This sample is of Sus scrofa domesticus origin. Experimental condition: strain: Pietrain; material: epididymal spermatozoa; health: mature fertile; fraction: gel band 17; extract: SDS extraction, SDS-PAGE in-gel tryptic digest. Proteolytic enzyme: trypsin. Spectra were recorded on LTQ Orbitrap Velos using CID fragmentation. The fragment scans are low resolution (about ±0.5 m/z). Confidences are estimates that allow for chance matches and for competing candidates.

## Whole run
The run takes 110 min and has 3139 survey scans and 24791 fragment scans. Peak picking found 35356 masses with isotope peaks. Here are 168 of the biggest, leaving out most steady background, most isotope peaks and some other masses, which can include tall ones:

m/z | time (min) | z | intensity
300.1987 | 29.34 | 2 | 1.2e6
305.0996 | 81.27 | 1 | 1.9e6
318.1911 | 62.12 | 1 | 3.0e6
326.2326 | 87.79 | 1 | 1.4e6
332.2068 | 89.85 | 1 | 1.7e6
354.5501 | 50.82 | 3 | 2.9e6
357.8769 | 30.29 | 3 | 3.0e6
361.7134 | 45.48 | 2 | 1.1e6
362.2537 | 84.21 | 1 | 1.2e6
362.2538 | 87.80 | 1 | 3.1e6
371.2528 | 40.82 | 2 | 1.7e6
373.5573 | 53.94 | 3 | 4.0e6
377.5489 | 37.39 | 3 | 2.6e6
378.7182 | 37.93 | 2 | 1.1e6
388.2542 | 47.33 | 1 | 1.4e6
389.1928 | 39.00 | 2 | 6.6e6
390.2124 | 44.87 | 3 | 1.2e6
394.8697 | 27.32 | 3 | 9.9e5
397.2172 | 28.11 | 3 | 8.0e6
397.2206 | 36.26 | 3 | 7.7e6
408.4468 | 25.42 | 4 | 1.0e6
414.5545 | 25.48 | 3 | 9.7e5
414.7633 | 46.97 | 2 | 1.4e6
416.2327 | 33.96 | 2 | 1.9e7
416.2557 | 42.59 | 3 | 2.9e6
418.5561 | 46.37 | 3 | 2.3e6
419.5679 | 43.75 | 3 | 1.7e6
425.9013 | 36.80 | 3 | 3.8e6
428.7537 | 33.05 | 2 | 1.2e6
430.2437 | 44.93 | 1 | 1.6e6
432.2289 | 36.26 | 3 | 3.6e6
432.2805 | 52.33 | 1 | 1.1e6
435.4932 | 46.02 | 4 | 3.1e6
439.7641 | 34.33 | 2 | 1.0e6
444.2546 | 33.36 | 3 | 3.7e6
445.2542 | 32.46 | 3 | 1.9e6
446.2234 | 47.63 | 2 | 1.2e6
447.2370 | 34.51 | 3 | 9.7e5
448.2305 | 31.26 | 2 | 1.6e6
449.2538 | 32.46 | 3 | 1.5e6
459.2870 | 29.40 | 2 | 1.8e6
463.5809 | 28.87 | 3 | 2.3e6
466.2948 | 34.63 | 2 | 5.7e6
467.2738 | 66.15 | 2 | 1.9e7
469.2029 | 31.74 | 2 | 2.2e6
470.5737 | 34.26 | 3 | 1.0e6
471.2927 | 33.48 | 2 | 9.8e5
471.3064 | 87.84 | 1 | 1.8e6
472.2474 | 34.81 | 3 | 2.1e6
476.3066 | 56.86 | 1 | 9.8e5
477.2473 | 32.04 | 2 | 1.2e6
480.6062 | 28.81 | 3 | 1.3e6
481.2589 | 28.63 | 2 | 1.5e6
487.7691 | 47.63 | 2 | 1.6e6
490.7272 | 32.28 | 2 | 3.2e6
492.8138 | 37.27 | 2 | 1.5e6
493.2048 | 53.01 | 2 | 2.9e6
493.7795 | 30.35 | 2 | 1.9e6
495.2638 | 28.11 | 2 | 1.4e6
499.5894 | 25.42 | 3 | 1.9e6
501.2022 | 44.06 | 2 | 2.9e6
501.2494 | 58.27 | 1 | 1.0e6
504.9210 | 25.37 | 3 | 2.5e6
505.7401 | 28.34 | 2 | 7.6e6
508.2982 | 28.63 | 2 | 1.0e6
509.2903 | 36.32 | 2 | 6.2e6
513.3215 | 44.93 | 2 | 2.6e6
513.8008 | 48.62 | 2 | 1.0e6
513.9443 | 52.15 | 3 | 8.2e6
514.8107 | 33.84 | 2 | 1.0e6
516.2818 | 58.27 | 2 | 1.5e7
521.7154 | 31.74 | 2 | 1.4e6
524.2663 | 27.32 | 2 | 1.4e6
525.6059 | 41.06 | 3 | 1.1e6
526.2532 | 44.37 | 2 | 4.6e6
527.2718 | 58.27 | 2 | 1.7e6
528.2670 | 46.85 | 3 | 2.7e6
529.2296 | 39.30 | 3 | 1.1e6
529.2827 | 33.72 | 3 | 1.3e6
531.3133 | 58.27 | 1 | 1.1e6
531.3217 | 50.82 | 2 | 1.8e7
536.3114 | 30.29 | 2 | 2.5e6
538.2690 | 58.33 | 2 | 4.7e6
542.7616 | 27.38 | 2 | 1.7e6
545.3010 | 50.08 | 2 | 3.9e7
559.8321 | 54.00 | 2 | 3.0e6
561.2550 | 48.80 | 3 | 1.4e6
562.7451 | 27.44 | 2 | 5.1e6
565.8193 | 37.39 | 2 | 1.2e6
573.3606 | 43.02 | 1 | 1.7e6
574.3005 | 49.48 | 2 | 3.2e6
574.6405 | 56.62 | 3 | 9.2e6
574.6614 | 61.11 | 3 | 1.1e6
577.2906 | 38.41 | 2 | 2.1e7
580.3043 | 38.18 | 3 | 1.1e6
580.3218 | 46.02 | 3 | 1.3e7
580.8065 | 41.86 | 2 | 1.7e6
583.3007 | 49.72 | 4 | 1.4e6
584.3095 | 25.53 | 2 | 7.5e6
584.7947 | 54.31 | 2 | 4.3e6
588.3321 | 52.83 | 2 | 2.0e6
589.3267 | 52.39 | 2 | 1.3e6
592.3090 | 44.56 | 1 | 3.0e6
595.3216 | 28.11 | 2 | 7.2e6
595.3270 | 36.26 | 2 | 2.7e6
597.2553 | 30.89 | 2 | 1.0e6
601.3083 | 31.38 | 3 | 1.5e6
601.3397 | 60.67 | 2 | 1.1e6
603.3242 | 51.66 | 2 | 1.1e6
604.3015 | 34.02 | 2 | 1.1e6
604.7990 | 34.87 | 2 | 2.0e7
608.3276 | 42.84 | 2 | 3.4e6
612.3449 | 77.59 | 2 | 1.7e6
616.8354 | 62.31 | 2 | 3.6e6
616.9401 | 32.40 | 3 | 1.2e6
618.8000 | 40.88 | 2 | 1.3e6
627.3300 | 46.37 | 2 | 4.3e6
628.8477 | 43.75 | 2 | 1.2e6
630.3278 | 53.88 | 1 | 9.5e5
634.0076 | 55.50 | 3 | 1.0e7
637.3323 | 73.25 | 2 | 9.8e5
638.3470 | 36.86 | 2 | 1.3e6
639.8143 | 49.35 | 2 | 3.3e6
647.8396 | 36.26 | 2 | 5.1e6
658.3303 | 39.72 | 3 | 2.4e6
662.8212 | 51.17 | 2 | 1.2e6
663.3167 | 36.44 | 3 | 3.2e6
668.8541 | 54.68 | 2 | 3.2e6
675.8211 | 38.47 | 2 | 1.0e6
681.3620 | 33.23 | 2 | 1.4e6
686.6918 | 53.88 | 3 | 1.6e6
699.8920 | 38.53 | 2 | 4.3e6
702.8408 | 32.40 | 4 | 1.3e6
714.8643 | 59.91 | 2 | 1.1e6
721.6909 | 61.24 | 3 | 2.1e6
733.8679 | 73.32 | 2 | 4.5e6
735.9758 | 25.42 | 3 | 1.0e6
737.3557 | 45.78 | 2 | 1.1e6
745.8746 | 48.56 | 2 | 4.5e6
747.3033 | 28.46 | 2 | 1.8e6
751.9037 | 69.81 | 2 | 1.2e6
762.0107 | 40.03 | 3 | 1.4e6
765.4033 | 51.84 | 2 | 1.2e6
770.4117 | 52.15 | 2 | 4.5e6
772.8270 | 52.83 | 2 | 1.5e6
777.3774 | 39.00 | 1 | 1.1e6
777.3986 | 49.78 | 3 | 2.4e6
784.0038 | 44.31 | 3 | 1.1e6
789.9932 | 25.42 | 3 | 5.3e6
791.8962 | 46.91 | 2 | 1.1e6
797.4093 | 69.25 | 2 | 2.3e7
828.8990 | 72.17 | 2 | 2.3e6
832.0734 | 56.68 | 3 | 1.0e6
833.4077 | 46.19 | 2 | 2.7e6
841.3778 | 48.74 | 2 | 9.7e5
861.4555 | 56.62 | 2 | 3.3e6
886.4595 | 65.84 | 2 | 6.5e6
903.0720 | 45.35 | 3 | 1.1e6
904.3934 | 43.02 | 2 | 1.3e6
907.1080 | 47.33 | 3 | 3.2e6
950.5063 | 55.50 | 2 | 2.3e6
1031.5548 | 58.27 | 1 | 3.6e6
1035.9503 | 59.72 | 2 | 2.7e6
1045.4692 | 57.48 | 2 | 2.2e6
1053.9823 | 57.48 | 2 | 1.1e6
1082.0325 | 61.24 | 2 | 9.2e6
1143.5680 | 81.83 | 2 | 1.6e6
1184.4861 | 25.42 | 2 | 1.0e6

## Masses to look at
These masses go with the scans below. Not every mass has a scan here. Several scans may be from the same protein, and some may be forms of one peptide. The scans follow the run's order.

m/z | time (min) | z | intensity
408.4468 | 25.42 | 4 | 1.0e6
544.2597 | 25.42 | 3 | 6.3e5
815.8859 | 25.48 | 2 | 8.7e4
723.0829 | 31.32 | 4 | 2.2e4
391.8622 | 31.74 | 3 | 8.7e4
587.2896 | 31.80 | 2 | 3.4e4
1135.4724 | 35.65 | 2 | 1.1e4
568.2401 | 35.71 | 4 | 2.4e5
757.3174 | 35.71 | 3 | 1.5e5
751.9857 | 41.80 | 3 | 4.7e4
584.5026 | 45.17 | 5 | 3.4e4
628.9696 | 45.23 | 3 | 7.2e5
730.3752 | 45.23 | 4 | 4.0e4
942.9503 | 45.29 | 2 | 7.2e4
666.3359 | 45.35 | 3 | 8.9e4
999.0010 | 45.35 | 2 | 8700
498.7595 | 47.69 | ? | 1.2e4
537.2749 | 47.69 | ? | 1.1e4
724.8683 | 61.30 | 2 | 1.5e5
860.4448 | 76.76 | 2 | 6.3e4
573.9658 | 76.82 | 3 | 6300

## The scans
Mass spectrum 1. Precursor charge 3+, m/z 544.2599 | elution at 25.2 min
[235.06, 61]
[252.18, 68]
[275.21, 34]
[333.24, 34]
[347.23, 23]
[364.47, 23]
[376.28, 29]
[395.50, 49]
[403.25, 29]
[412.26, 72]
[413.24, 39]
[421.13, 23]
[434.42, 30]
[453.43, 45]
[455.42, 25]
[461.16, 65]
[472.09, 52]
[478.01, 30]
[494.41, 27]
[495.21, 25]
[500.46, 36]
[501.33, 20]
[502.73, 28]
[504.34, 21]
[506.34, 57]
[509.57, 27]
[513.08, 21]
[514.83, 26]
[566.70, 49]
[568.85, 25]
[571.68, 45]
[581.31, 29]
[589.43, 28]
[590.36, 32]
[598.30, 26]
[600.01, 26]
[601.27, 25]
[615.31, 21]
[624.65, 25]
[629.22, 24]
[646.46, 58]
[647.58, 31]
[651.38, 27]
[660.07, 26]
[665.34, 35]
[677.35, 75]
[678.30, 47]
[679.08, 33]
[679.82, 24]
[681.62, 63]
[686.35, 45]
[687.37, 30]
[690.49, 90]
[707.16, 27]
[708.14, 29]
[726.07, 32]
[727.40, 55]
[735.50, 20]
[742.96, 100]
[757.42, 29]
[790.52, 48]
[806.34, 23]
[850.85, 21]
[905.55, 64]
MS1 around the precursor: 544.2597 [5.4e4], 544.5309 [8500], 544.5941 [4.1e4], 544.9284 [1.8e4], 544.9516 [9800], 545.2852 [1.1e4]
Best match: NHC[+57.0215]EGKDLSEWKK, 0.99
Peaks accounted for: 275.21 y2; 461.16 y3; 590.36 y4; 677.35 y5; 790.52 y6; 905.55 y7; 453.43 y7++; 690.49 y11++; 252.18 b2; 412.26 b3; 598.30 b5; 421.13 b7++; 478.01 b8++; 742.96 b12++; 581.31 b5-NH3

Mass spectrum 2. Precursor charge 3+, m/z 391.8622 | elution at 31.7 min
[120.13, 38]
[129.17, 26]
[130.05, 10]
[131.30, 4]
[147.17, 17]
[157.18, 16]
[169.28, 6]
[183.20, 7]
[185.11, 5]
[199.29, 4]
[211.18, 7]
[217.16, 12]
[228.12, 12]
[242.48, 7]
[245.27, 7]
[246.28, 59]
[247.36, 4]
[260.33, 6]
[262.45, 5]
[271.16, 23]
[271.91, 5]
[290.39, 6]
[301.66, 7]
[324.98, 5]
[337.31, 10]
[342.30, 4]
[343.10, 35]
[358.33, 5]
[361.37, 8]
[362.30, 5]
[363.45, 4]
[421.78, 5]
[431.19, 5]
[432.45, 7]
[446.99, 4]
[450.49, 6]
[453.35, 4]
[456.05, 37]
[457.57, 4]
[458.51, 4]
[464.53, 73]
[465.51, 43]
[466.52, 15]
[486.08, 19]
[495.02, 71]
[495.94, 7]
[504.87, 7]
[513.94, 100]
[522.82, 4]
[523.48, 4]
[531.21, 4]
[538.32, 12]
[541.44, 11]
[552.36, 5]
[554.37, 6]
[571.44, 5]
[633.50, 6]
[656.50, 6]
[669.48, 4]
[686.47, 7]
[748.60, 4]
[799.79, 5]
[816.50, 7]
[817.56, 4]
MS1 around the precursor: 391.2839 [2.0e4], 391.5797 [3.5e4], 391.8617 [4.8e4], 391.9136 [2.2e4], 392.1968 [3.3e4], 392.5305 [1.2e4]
Best match: FPLC[+57.0215]DGSHIK, 0.99
Peaks accounted for: 147.17 y1; 260.33 y2; 541.44 y5; 271.16 y5++; 656.50 y6; 816.50 y7; 513.94 y9++; 343.10 y9+++; 245.27 b2; 358.33 b3; 633.50 b5; 129.17 y1-H2O; 217.16 a2; 120.13 imm. F; 817.56 y7 M+1

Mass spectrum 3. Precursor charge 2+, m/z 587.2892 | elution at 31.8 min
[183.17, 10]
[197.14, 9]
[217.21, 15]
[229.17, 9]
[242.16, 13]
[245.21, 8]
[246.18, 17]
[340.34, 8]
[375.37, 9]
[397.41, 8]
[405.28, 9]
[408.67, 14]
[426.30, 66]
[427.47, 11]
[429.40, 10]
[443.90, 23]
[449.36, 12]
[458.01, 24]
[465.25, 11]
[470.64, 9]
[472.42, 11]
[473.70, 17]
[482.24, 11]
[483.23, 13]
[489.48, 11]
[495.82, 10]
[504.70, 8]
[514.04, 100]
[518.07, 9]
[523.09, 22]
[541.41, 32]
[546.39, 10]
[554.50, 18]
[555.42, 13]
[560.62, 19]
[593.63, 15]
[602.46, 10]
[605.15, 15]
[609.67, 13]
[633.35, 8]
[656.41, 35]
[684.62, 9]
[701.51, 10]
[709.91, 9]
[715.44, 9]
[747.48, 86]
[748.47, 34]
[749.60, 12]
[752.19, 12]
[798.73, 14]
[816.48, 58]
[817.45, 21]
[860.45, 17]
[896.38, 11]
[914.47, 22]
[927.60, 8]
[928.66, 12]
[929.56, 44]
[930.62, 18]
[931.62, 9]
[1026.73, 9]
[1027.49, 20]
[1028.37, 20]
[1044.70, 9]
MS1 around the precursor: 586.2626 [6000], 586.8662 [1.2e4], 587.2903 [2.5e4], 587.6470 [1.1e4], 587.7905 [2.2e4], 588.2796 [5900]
Same neutral mass as scan 2, in a different charge state and at about the same time. Recurring here: that scan's b2, b5, y5, y6, y7 and y9++.
Best match: FPLC[+57.0215]DGSHIK, 0.99
Peaks accounted for: 397.41 y3; 541.41 y5; 656.41 y6; 816.48 y7; 929.56 y8; 1026.73 y9; 514.04 y9++; 245.21 b2; 633.35 b5; 914.47 b8; 1027.49 b9; 340.34 b3-H2O; 896.38 b8-H2O; 217.21 a2; 817.45 y7 M+1; 930.62 y8 M+1

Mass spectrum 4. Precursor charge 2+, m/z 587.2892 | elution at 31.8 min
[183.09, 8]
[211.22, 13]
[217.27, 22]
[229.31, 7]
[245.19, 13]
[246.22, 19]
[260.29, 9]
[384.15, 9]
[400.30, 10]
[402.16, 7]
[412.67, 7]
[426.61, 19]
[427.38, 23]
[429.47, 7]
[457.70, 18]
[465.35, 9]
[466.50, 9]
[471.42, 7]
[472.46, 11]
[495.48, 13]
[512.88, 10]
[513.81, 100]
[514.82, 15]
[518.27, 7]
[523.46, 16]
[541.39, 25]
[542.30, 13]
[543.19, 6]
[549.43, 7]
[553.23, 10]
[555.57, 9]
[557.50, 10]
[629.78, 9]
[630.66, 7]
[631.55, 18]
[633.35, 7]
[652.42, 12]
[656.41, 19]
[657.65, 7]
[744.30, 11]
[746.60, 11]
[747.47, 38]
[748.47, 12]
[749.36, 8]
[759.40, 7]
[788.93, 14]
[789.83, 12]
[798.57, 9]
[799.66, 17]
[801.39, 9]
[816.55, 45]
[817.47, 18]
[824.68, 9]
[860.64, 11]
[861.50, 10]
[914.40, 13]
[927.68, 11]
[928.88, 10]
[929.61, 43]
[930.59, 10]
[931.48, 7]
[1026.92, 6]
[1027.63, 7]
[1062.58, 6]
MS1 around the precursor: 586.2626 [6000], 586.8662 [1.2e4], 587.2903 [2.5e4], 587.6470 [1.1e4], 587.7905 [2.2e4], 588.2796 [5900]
Same precursor as scan 3 and at about the same time. Recurring here: scan 3's b5, b8, b9, y5, y6, y7, y8 and y9++.
Best match: FPLC[+57.0215]DGSHIK, 0.99
Peaks accounted for: 260.29 y2; 541.39 y5; 656.41 y6; 816.55 y7; 929.61 y8; 465.35 y8++; 513.81 y9++; 245.19 b2; 518.27 b4; 633.35 b5; 914.40 b8; 1027.63 b9; 759.40 b7-H2O; 217.27 a2; 817.47 y7 M+1; 930.59 y8 M+1

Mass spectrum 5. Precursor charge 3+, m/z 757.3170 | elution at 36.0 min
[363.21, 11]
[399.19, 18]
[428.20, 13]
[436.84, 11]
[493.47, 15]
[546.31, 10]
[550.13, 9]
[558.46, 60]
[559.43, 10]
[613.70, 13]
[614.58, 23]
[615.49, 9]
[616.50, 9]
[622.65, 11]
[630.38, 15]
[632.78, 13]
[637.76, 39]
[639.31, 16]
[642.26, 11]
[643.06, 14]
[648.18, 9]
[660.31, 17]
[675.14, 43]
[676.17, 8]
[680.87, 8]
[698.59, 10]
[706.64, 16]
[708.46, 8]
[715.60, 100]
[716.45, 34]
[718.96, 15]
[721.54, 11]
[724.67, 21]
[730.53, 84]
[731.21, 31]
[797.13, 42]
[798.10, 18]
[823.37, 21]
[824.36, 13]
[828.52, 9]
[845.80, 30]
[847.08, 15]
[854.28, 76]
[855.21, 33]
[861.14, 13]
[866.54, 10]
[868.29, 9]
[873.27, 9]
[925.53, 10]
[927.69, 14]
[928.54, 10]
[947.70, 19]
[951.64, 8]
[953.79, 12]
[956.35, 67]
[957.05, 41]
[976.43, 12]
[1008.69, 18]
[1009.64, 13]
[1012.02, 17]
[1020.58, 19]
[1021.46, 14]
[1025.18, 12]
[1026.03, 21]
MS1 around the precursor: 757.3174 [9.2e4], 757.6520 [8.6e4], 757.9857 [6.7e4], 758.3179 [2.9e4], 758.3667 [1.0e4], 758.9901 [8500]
Best match: ETEGM[+15.9949]NYWQGWKNHC[+57.0215]EGK, 0.99
Peaks accounted for: 630.38 y5; 558.46 y9++; 715.60 y11++; 797.13 y12++; 854.28 y13++; 927.69 y14++; 956.35 y15++; 637.76 y15+++; 1020.58 y16++; 399.19 b4-H2O; 660.31 b6-H2O; 823.37 b7-H2O; 824.36 b7-H2O M+1

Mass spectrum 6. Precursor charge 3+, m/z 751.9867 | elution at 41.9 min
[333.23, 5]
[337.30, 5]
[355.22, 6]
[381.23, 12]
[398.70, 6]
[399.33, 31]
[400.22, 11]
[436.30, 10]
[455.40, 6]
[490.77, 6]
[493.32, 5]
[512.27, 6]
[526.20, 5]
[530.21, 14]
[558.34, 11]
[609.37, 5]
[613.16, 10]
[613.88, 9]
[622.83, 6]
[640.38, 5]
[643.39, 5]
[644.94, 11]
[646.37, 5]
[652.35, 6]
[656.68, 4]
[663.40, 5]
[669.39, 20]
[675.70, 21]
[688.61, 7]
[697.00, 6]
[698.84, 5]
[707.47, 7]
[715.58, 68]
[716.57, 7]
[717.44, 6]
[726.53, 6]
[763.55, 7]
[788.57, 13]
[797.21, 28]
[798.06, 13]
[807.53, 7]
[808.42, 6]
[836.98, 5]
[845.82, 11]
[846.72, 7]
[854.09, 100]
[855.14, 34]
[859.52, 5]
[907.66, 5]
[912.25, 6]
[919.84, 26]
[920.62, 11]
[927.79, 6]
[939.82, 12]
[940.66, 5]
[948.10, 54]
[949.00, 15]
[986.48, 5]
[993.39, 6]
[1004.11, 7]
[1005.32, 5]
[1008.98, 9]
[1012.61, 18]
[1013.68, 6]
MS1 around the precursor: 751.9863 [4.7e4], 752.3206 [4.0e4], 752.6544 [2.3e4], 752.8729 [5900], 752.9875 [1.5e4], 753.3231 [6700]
Against scan 5, the neutral mass is about 15.99 Da lighter. Shared peaks include scan 5's y9++, y11++, y12++ and y13++. Shifted by that mass, divided by the ion's charge: scan 5's y14++ to 919.84, y15++ to 948.10, y16++ to 1012.61.
Best match: ETEGMNYWQGWKNHC[+57.0215]EGK, 0.99
Peaks accounted for: 333.23 y3; 493.32 y4; 558.34 y9++; 715.58 y11++; 797.21 y12++; 854.09 y13++; 919.84 y14++; 948.10 y15++; 1012.61 y16++; 993.39 b8-H2O; 530.21 b5-H2O or y8++

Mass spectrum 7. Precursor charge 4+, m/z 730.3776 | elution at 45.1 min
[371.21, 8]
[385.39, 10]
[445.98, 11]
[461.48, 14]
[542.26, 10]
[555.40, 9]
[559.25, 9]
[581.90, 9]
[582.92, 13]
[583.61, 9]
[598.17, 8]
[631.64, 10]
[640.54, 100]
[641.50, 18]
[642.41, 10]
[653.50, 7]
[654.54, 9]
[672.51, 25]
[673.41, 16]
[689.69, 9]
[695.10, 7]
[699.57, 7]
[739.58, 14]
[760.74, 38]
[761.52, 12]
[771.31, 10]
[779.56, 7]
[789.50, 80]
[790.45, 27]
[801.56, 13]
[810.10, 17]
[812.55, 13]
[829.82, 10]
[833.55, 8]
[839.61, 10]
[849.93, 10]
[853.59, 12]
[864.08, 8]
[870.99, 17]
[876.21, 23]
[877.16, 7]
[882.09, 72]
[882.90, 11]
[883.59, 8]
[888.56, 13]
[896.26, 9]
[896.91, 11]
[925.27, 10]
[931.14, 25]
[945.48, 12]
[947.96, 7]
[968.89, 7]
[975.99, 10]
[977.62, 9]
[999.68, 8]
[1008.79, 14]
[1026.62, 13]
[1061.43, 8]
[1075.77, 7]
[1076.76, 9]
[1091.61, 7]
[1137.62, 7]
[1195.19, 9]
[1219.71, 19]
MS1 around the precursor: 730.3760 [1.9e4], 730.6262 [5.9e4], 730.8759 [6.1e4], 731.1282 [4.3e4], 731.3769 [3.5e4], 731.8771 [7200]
Best match: KFPLC[+57.0215]DGSHIKHNEETGDNVGPLIIK, 0.99
Peaks accounted for: 583.61 y5; 640.54 y6; 739.58 y7; 853.59 y8; 882.09 y24+++; 896.91 b15++; 975.99 b17++; 689.69 b18+++; 760.74 b20+++; 641.50 y6 M+1

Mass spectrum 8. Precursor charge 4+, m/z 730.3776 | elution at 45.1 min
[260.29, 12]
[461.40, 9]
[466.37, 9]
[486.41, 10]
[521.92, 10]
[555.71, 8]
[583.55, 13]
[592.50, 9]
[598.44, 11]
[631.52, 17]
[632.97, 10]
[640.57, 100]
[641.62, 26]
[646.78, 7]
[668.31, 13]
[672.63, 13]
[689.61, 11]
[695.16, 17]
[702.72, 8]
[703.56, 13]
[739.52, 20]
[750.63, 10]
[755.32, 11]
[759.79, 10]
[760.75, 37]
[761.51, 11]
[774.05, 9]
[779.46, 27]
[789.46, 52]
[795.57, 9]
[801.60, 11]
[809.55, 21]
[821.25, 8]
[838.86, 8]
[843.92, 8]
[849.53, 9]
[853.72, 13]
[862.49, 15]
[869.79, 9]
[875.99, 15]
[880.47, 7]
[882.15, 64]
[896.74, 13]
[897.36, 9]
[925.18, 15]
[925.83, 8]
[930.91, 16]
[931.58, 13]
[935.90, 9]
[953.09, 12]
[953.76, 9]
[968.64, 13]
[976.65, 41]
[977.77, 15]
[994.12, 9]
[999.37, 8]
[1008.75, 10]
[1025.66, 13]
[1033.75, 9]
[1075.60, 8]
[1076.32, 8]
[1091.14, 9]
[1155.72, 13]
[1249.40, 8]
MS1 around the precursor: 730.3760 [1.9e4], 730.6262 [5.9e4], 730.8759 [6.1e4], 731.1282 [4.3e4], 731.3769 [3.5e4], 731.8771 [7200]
Same precursor as scan 7 and at about the same time. The peaks in common include that scan's b20+++, y5, y6, y7, y8 and y24+++.
Best match: KFPLC[+57.0215]DGSHIKHNEETGDNVGPLIIK, 0.99
Peaks accounted for: 260.29 y2; 583.55 y5; 640.57 y6; 739.52 y7; 853.72 y8; 968.64 y9; 1025.66 y10; 882.15 y24+++; 521.92 b9++; 1155.72 b10; 555.71 b14+++; 1033.75 b18++; 760.75 b20+++; 486.41 y4 or b4; 849.53 y23+++ or b23+++; 641.62 y6 M+1

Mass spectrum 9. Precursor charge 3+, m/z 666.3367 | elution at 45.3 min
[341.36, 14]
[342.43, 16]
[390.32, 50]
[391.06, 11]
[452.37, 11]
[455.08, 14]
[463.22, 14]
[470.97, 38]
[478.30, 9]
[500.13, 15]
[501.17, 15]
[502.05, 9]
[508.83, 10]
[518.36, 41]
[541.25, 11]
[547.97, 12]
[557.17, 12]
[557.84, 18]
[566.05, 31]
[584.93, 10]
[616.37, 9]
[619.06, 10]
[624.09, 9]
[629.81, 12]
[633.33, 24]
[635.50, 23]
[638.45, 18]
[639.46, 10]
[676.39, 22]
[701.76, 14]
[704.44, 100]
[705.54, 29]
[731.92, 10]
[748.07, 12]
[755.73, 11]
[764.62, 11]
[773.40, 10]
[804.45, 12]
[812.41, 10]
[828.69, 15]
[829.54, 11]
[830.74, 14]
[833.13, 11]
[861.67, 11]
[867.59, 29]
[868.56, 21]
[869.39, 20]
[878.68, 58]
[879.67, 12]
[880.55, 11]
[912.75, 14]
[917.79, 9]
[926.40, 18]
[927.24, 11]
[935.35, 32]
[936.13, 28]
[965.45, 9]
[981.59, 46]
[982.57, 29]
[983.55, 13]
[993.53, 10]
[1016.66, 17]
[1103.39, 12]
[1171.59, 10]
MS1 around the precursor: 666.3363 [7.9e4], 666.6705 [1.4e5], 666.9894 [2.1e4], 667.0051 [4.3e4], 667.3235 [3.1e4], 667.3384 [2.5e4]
Best match: KIVKETEGMNYWQGWK, 0.99
Peaks accounted for: 390.32 y3; 518.36 y4; 704.44 y5; 981.59 y7; 878.68 y14++; 935.35 y15++; 341.36 b3; 1016.66 b9; 508.83 b9++; 566.05 b10++; 804.45 b13++; 833.13 b14++; 638.45 b11-H2O++; 867.59 y6 or b8-H2O; 705.54 y5 M+1; 982.57 y7 M+1

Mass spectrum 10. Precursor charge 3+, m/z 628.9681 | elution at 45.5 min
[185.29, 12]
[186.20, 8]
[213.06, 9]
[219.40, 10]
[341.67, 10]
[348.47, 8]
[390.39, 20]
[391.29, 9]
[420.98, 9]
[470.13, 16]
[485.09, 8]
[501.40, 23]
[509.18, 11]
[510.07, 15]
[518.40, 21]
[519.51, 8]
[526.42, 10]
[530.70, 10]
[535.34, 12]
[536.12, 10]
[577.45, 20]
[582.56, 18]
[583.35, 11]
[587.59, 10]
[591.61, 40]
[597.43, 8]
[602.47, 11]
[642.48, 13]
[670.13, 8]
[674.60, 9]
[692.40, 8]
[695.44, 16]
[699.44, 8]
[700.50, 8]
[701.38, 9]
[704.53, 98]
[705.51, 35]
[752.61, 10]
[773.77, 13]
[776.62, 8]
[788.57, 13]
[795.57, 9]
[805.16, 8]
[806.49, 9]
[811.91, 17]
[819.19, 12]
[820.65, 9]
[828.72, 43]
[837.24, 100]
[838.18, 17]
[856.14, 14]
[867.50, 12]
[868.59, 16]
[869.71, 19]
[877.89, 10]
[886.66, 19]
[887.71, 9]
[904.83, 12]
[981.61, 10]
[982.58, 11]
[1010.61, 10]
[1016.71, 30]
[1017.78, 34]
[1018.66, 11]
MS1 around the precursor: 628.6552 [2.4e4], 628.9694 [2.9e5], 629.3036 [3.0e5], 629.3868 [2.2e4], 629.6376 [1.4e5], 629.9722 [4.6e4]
Relative to scan 9, the neutral mass is about 112.11 Da lighter. The peaks in common include that scan's y3, y4, y5 and y7. Shifted by that mass, divided by the ion's charge: that scan's b10++ to 510.07 (b9++ here).
Best match: IVKETEGM[+15.9949]NYWQGWK, 0.99
Peaks accounted for: 390.39 y3; 518.40 y4; 704.53 y5; 867.50 y6; 981.61 y7; 837.24 y13++; 886.66 y14++; 510.07 b9++; 699.44 y11-H2O++; 582.56 b10-H2O++; 185.29 a2; 591.61 b10++ or y14+++; 519.51 y4 M+1; 705.51 y5 M+1

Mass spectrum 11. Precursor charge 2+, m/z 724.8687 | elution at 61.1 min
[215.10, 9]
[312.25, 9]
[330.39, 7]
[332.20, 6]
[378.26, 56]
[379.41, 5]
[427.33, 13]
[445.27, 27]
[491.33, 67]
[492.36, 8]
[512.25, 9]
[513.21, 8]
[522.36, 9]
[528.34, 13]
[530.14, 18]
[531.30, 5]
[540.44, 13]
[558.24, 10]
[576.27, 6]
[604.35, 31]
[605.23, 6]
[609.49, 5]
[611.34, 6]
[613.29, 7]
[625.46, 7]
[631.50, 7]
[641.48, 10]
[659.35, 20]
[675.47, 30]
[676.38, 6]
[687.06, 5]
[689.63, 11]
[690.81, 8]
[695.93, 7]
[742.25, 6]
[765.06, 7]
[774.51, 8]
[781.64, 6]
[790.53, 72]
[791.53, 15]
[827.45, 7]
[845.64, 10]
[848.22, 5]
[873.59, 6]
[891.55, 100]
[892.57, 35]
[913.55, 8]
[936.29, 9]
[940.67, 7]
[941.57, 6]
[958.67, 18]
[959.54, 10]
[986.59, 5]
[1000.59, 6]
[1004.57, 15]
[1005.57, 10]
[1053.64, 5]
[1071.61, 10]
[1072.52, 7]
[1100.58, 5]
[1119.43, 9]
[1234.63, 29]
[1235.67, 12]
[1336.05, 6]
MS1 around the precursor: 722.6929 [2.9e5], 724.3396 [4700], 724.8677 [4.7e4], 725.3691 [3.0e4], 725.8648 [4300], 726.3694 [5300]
Best match: ITDDLTDAIIC[+57.0215]AK, 0.99
Peaks accounted for: 378.26 y3; 491.33 y4; 604.35 y5; 675.47 y6; 790.53 y7; 891.55 y8; 1004.57 y9; 1234.63 y11; 215.10 b2; 445.27 b4; 558.24 b5; 659.35 b6; 774.51 b7; 958.67 b9; 1071.61 b10; 873.59 y8-H2O; 986.59 y9-H2O; 312.25 b3-H2O; 427.33 b4-H2O; 540.44 b5-H2O; 827.45 b8-H2O; 940.67 b9-H2O; 1053.64 b10-H2O; 379.41 y3 M+1; 492.36 y4 M+1; 605.23 y5 M+1; 676.38 y6 M+1; 791.53 y7 M+1; 892.57 y8 M+1; 959.54 b9 M+1; 1005.57 y9 M+1; 1072.52 b10 M+1; 1235.67 y11 M+1

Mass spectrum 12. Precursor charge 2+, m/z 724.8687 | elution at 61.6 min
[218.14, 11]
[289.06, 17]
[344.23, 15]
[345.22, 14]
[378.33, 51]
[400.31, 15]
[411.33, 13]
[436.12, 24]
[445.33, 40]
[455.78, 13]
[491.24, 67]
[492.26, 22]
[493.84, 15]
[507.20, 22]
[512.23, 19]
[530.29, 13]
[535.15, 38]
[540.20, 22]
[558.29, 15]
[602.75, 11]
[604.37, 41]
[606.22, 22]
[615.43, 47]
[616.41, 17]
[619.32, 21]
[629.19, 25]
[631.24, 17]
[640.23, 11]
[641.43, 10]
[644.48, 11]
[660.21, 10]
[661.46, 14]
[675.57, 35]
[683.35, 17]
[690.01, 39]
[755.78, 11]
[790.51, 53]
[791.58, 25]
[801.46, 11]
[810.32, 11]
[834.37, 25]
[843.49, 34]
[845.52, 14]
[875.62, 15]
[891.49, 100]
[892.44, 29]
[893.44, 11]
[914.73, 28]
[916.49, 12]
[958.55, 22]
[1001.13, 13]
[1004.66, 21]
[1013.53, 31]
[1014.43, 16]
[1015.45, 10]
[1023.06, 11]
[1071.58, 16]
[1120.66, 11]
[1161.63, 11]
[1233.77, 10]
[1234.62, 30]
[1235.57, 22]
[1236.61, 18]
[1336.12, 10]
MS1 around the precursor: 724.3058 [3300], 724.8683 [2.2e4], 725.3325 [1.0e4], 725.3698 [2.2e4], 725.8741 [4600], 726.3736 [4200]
The same precursor as scan 11. The peaks in common include scan 11's y3, y4, y5, y6, y7, y8, y9 and y11.
Best match: ITDDLTDAIIC[+57.0215]AK, 0.99
Peaks accounted for: 218.14 y2; 378.33 y3; 491.24 y4; 604.37 y5; 675.57 y6; 790.51 y7; 891.49 y8; 1004.66 y9; 1234.62 y11; 445.33 b4; 558.29 b5; 845.52 b8; 958.55 b9; 1071.58 b10; 530.29 a5; 492.26 y4 M+1; 791.58 y7 M+1; 892.44 y8 M+1; 1235.57 y11 M+1

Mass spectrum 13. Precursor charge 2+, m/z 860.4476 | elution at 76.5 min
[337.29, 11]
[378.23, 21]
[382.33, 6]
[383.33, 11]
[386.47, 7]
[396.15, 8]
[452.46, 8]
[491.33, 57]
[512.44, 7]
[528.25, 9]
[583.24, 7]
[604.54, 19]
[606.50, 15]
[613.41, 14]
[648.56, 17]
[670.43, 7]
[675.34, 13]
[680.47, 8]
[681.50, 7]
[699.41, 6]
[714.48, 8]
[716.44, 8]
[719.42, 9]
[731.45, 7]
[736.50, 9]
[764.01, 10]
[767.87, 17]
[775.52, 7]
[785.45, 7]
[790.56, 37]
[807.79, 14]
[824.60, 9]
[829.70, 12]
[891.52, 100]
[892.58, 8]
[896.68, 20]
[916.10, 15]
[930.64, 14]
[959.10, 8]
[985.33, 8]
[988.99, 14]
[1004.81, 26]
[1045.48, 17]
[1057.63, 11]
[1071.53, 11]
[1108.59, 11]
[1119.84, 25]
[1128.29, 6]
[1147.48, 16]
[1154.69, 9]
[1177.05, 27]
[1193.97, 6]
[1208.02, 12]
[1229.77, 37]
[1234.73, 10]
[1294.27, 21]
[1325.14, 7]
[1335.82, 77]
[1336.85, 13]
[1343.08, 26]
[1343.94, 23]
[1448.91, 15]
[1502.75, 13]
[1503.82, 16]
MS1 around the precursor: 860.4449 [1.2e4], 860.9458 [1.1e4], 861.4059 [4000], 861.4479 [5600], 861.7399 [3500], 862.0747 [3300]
Relative to scan 11, the neutral mass is about 271.16 Da heavier. Shared peaks include scan 11's y3, y4, y5, y6, y7, y8, y9 and y11. Shifted by that mass: scan 11's b4 to 716.44 (b7 here), b5 to 829.70 (b8 here), b6 to 930.64 (b9 here), b7 to 1045.48 (b10 here), b9 to 1229.77 (b12 here).
Best match: SALITDDLTDAIIC[+57.0215]AK, 0.99
Peaks accounted for: 378.23 y3; 491.33 y4; 604.54 y5; 675.34 y6; 790.56 y7; 891.52 y8; 1004.81 y9; 1119.84 y10; 1234.73 y11; 1335.82 y12; 1448.91 y13; 716.44 b7; 829.70 b8; 930.64 b9; 1045.48 b10; 1229.77 b12; 1343.08 b13; 1502.75 b14; 699.41 b7-NH3; 892.58 y8 M+1; 1336.85 y12 M+1; 1343.94 b13 M+1

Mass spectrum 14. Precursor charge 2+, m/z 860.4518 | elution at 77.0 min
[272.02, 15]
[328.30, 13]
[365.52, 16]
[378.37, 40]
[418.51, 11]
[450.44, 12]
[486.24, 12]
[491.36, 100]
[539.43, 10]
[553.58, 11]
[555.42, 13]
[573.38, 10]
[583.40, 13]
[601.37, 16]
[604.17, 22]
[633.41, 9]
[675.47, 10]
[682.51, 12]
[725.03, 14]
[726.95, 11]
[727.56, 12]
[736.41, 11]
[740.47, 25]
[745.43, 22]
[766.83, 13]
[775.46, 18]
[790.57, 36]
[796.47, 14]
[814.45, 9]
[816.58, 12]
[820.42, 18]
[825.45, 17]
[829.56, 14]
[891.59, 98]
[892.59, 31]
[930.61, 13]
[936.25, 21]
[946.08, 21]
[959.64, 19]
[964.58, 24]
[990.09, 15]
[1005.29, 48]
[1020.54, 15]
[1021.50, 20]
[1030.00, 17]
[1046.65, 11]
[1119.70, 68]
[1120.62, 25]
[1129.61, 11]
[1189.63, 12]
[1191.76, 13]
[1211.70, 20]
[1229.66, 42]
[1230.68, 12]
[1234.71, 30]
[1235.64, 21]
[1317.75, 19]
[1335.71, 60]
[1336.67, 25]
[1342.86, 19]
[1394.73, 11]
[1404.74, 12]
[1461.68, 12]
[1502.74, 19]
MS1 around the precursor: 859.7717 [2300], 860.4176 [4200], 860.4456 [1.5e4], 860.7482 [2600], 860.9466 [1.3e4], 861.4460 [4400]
Same precursor as scan 13. The peaks in common include scan 13's y3, y4, y6, y7, y8, y10, y11 and y12.
Best match: SALITDDLTDAIIC[+57.0215]AK, 0.90
Peaks accounted for: 378.37 y3; 491.36 y4; 675.47 y6; 790.57 y7; 891.59 y8; 1119.70 y10; 1234.71 y11; 1335.71 y12; 725.03 y13++; 601.37 b6; 829.56 b8; 930.61 b9; 1229.66 b12; 1342.86 b13; 1502.74 b14; 1317.75 y12-H2O; 583.40 b6-H2O; 1211.70 b12-H2O; 573.38 a6; 892.59 y8 M+1; 1120.62 y10 M+1; 1230.68 b12 M+1; 1235.64 y11 M+1; 1336.67 y12 M+1

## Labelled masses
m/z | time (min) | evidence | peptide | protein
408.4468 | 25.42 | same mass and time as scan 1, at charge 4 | NHC[+57.0215]EGKDLSEWKK | Lysozyme-like protein 1 (A0A8D0UA14)
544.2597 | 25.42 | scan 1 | NHC[+57.0215]EGKDLSEWKK | Lysozyme-like protein 1 (A0A8D0UA14)
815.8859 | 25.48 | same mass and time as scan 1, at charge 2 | NHC[+57.0215]EGKDLSEWKK | Lysozyme-like protein 1 (A0A8D0UA14)
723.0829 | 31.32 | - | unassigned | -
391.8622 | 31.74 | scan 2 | FPLC[+57.0215]DGSHIK | CDGSH iron-sulfur domain-containing protein 2 (A0A8D1FI88)
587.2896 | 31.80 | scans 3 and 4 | FPLC[+57.0215]DGSHIK | CDGSH iron-sulfur domain-containing protein 2 (A0A8D1FI88)
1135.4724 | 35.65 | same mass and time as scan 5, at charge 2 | ETEGM[+15.9949]NYWQGWKNHC[+57.0215]EGK | Lysozyme-like protein 1 (A0A8D0UA14)
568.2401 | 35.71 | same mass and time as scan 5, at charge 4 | ETEGM[+15.9949]NYWQGWKNHC[+57.0215]EGK | Lysozyme-like protein 1 (A0A8D0UA14)
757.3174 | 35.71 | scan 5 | ETEGM[+15.9949]NYWQGWKNHC[+57.0215]EGK | Lysozyme-like protein 1 (A0A8D0UA14)
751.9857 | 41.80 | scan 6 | ETEGMNYWQGWKNHC[+57.0215]EGK | Lysozyme-like protein 1 (A0A8D0UA14)
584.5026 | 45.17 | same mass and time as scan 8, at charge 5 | KFPLC[+57.0215]DGSHIKHNEETGDNVGPLIIK | CDGSH iron-sulfur domain-containing protein 2 (A0A8D1FI88)
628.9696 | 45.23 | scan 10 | IVKETEGM[+15.9949]NYWQGWK | Lysozyme-like protein 1 (A0A8D0UA14)
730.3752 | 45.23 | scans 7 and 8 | KFPLC[+57.0215]DGSHIKHNEETGDNVGPLIIK | CDGSH iron-sulfur domain-containing protein 2 (A0A8D1FI88)
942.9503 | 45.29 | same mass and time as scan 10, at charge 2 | IVKETEGM[+15.9949]NYWQGWK | Lysozyme-like protein 1 (A0A8D0UA14)
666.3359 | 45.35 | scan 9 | KIVKETEGMNYWQGWK | Lysozyme-like protein 1 (A0A8D0UA14)
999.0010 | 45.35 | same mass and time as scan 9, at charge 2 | KIVKETEGMNYWQGWK | Lysozyme-like protein 1 (A0A8D0UA14)
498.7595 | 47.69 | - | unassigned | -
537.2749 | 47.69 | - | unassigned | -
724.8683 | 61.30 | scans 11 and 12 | ITDDLTDAIIC[+57.0215]AK | Lysozyme-like protein 1 (A0A8D0UA14)
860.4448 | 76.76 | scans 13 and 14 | SALITDDLTDAIIC[+57.0215]AK | Lysozyme-like protein 1 (A0A8D0UA14)
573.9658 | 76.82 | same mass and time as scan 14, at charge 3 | SALITDDLTDAIIC[+57.0215]AK | Lysozyme-like protein 1 (A0A8D0UA14)

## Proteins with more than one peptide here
- Scans 1, 5, 6, 9, 10, 11, 12, 13 and 14: 6 peptides of Lysozyme-like protein 1 (LOC100517051, A0A8D0UA14). These scans cover residues 99-143 of its 148 residues.
- Scans 2, 3, 4, 7 and 8: 2 peptides of CDGSH iron-sulfur domain-containing protein 2 (A0A8D1FI88). These scans cover residues 106-131 of its 135 residues.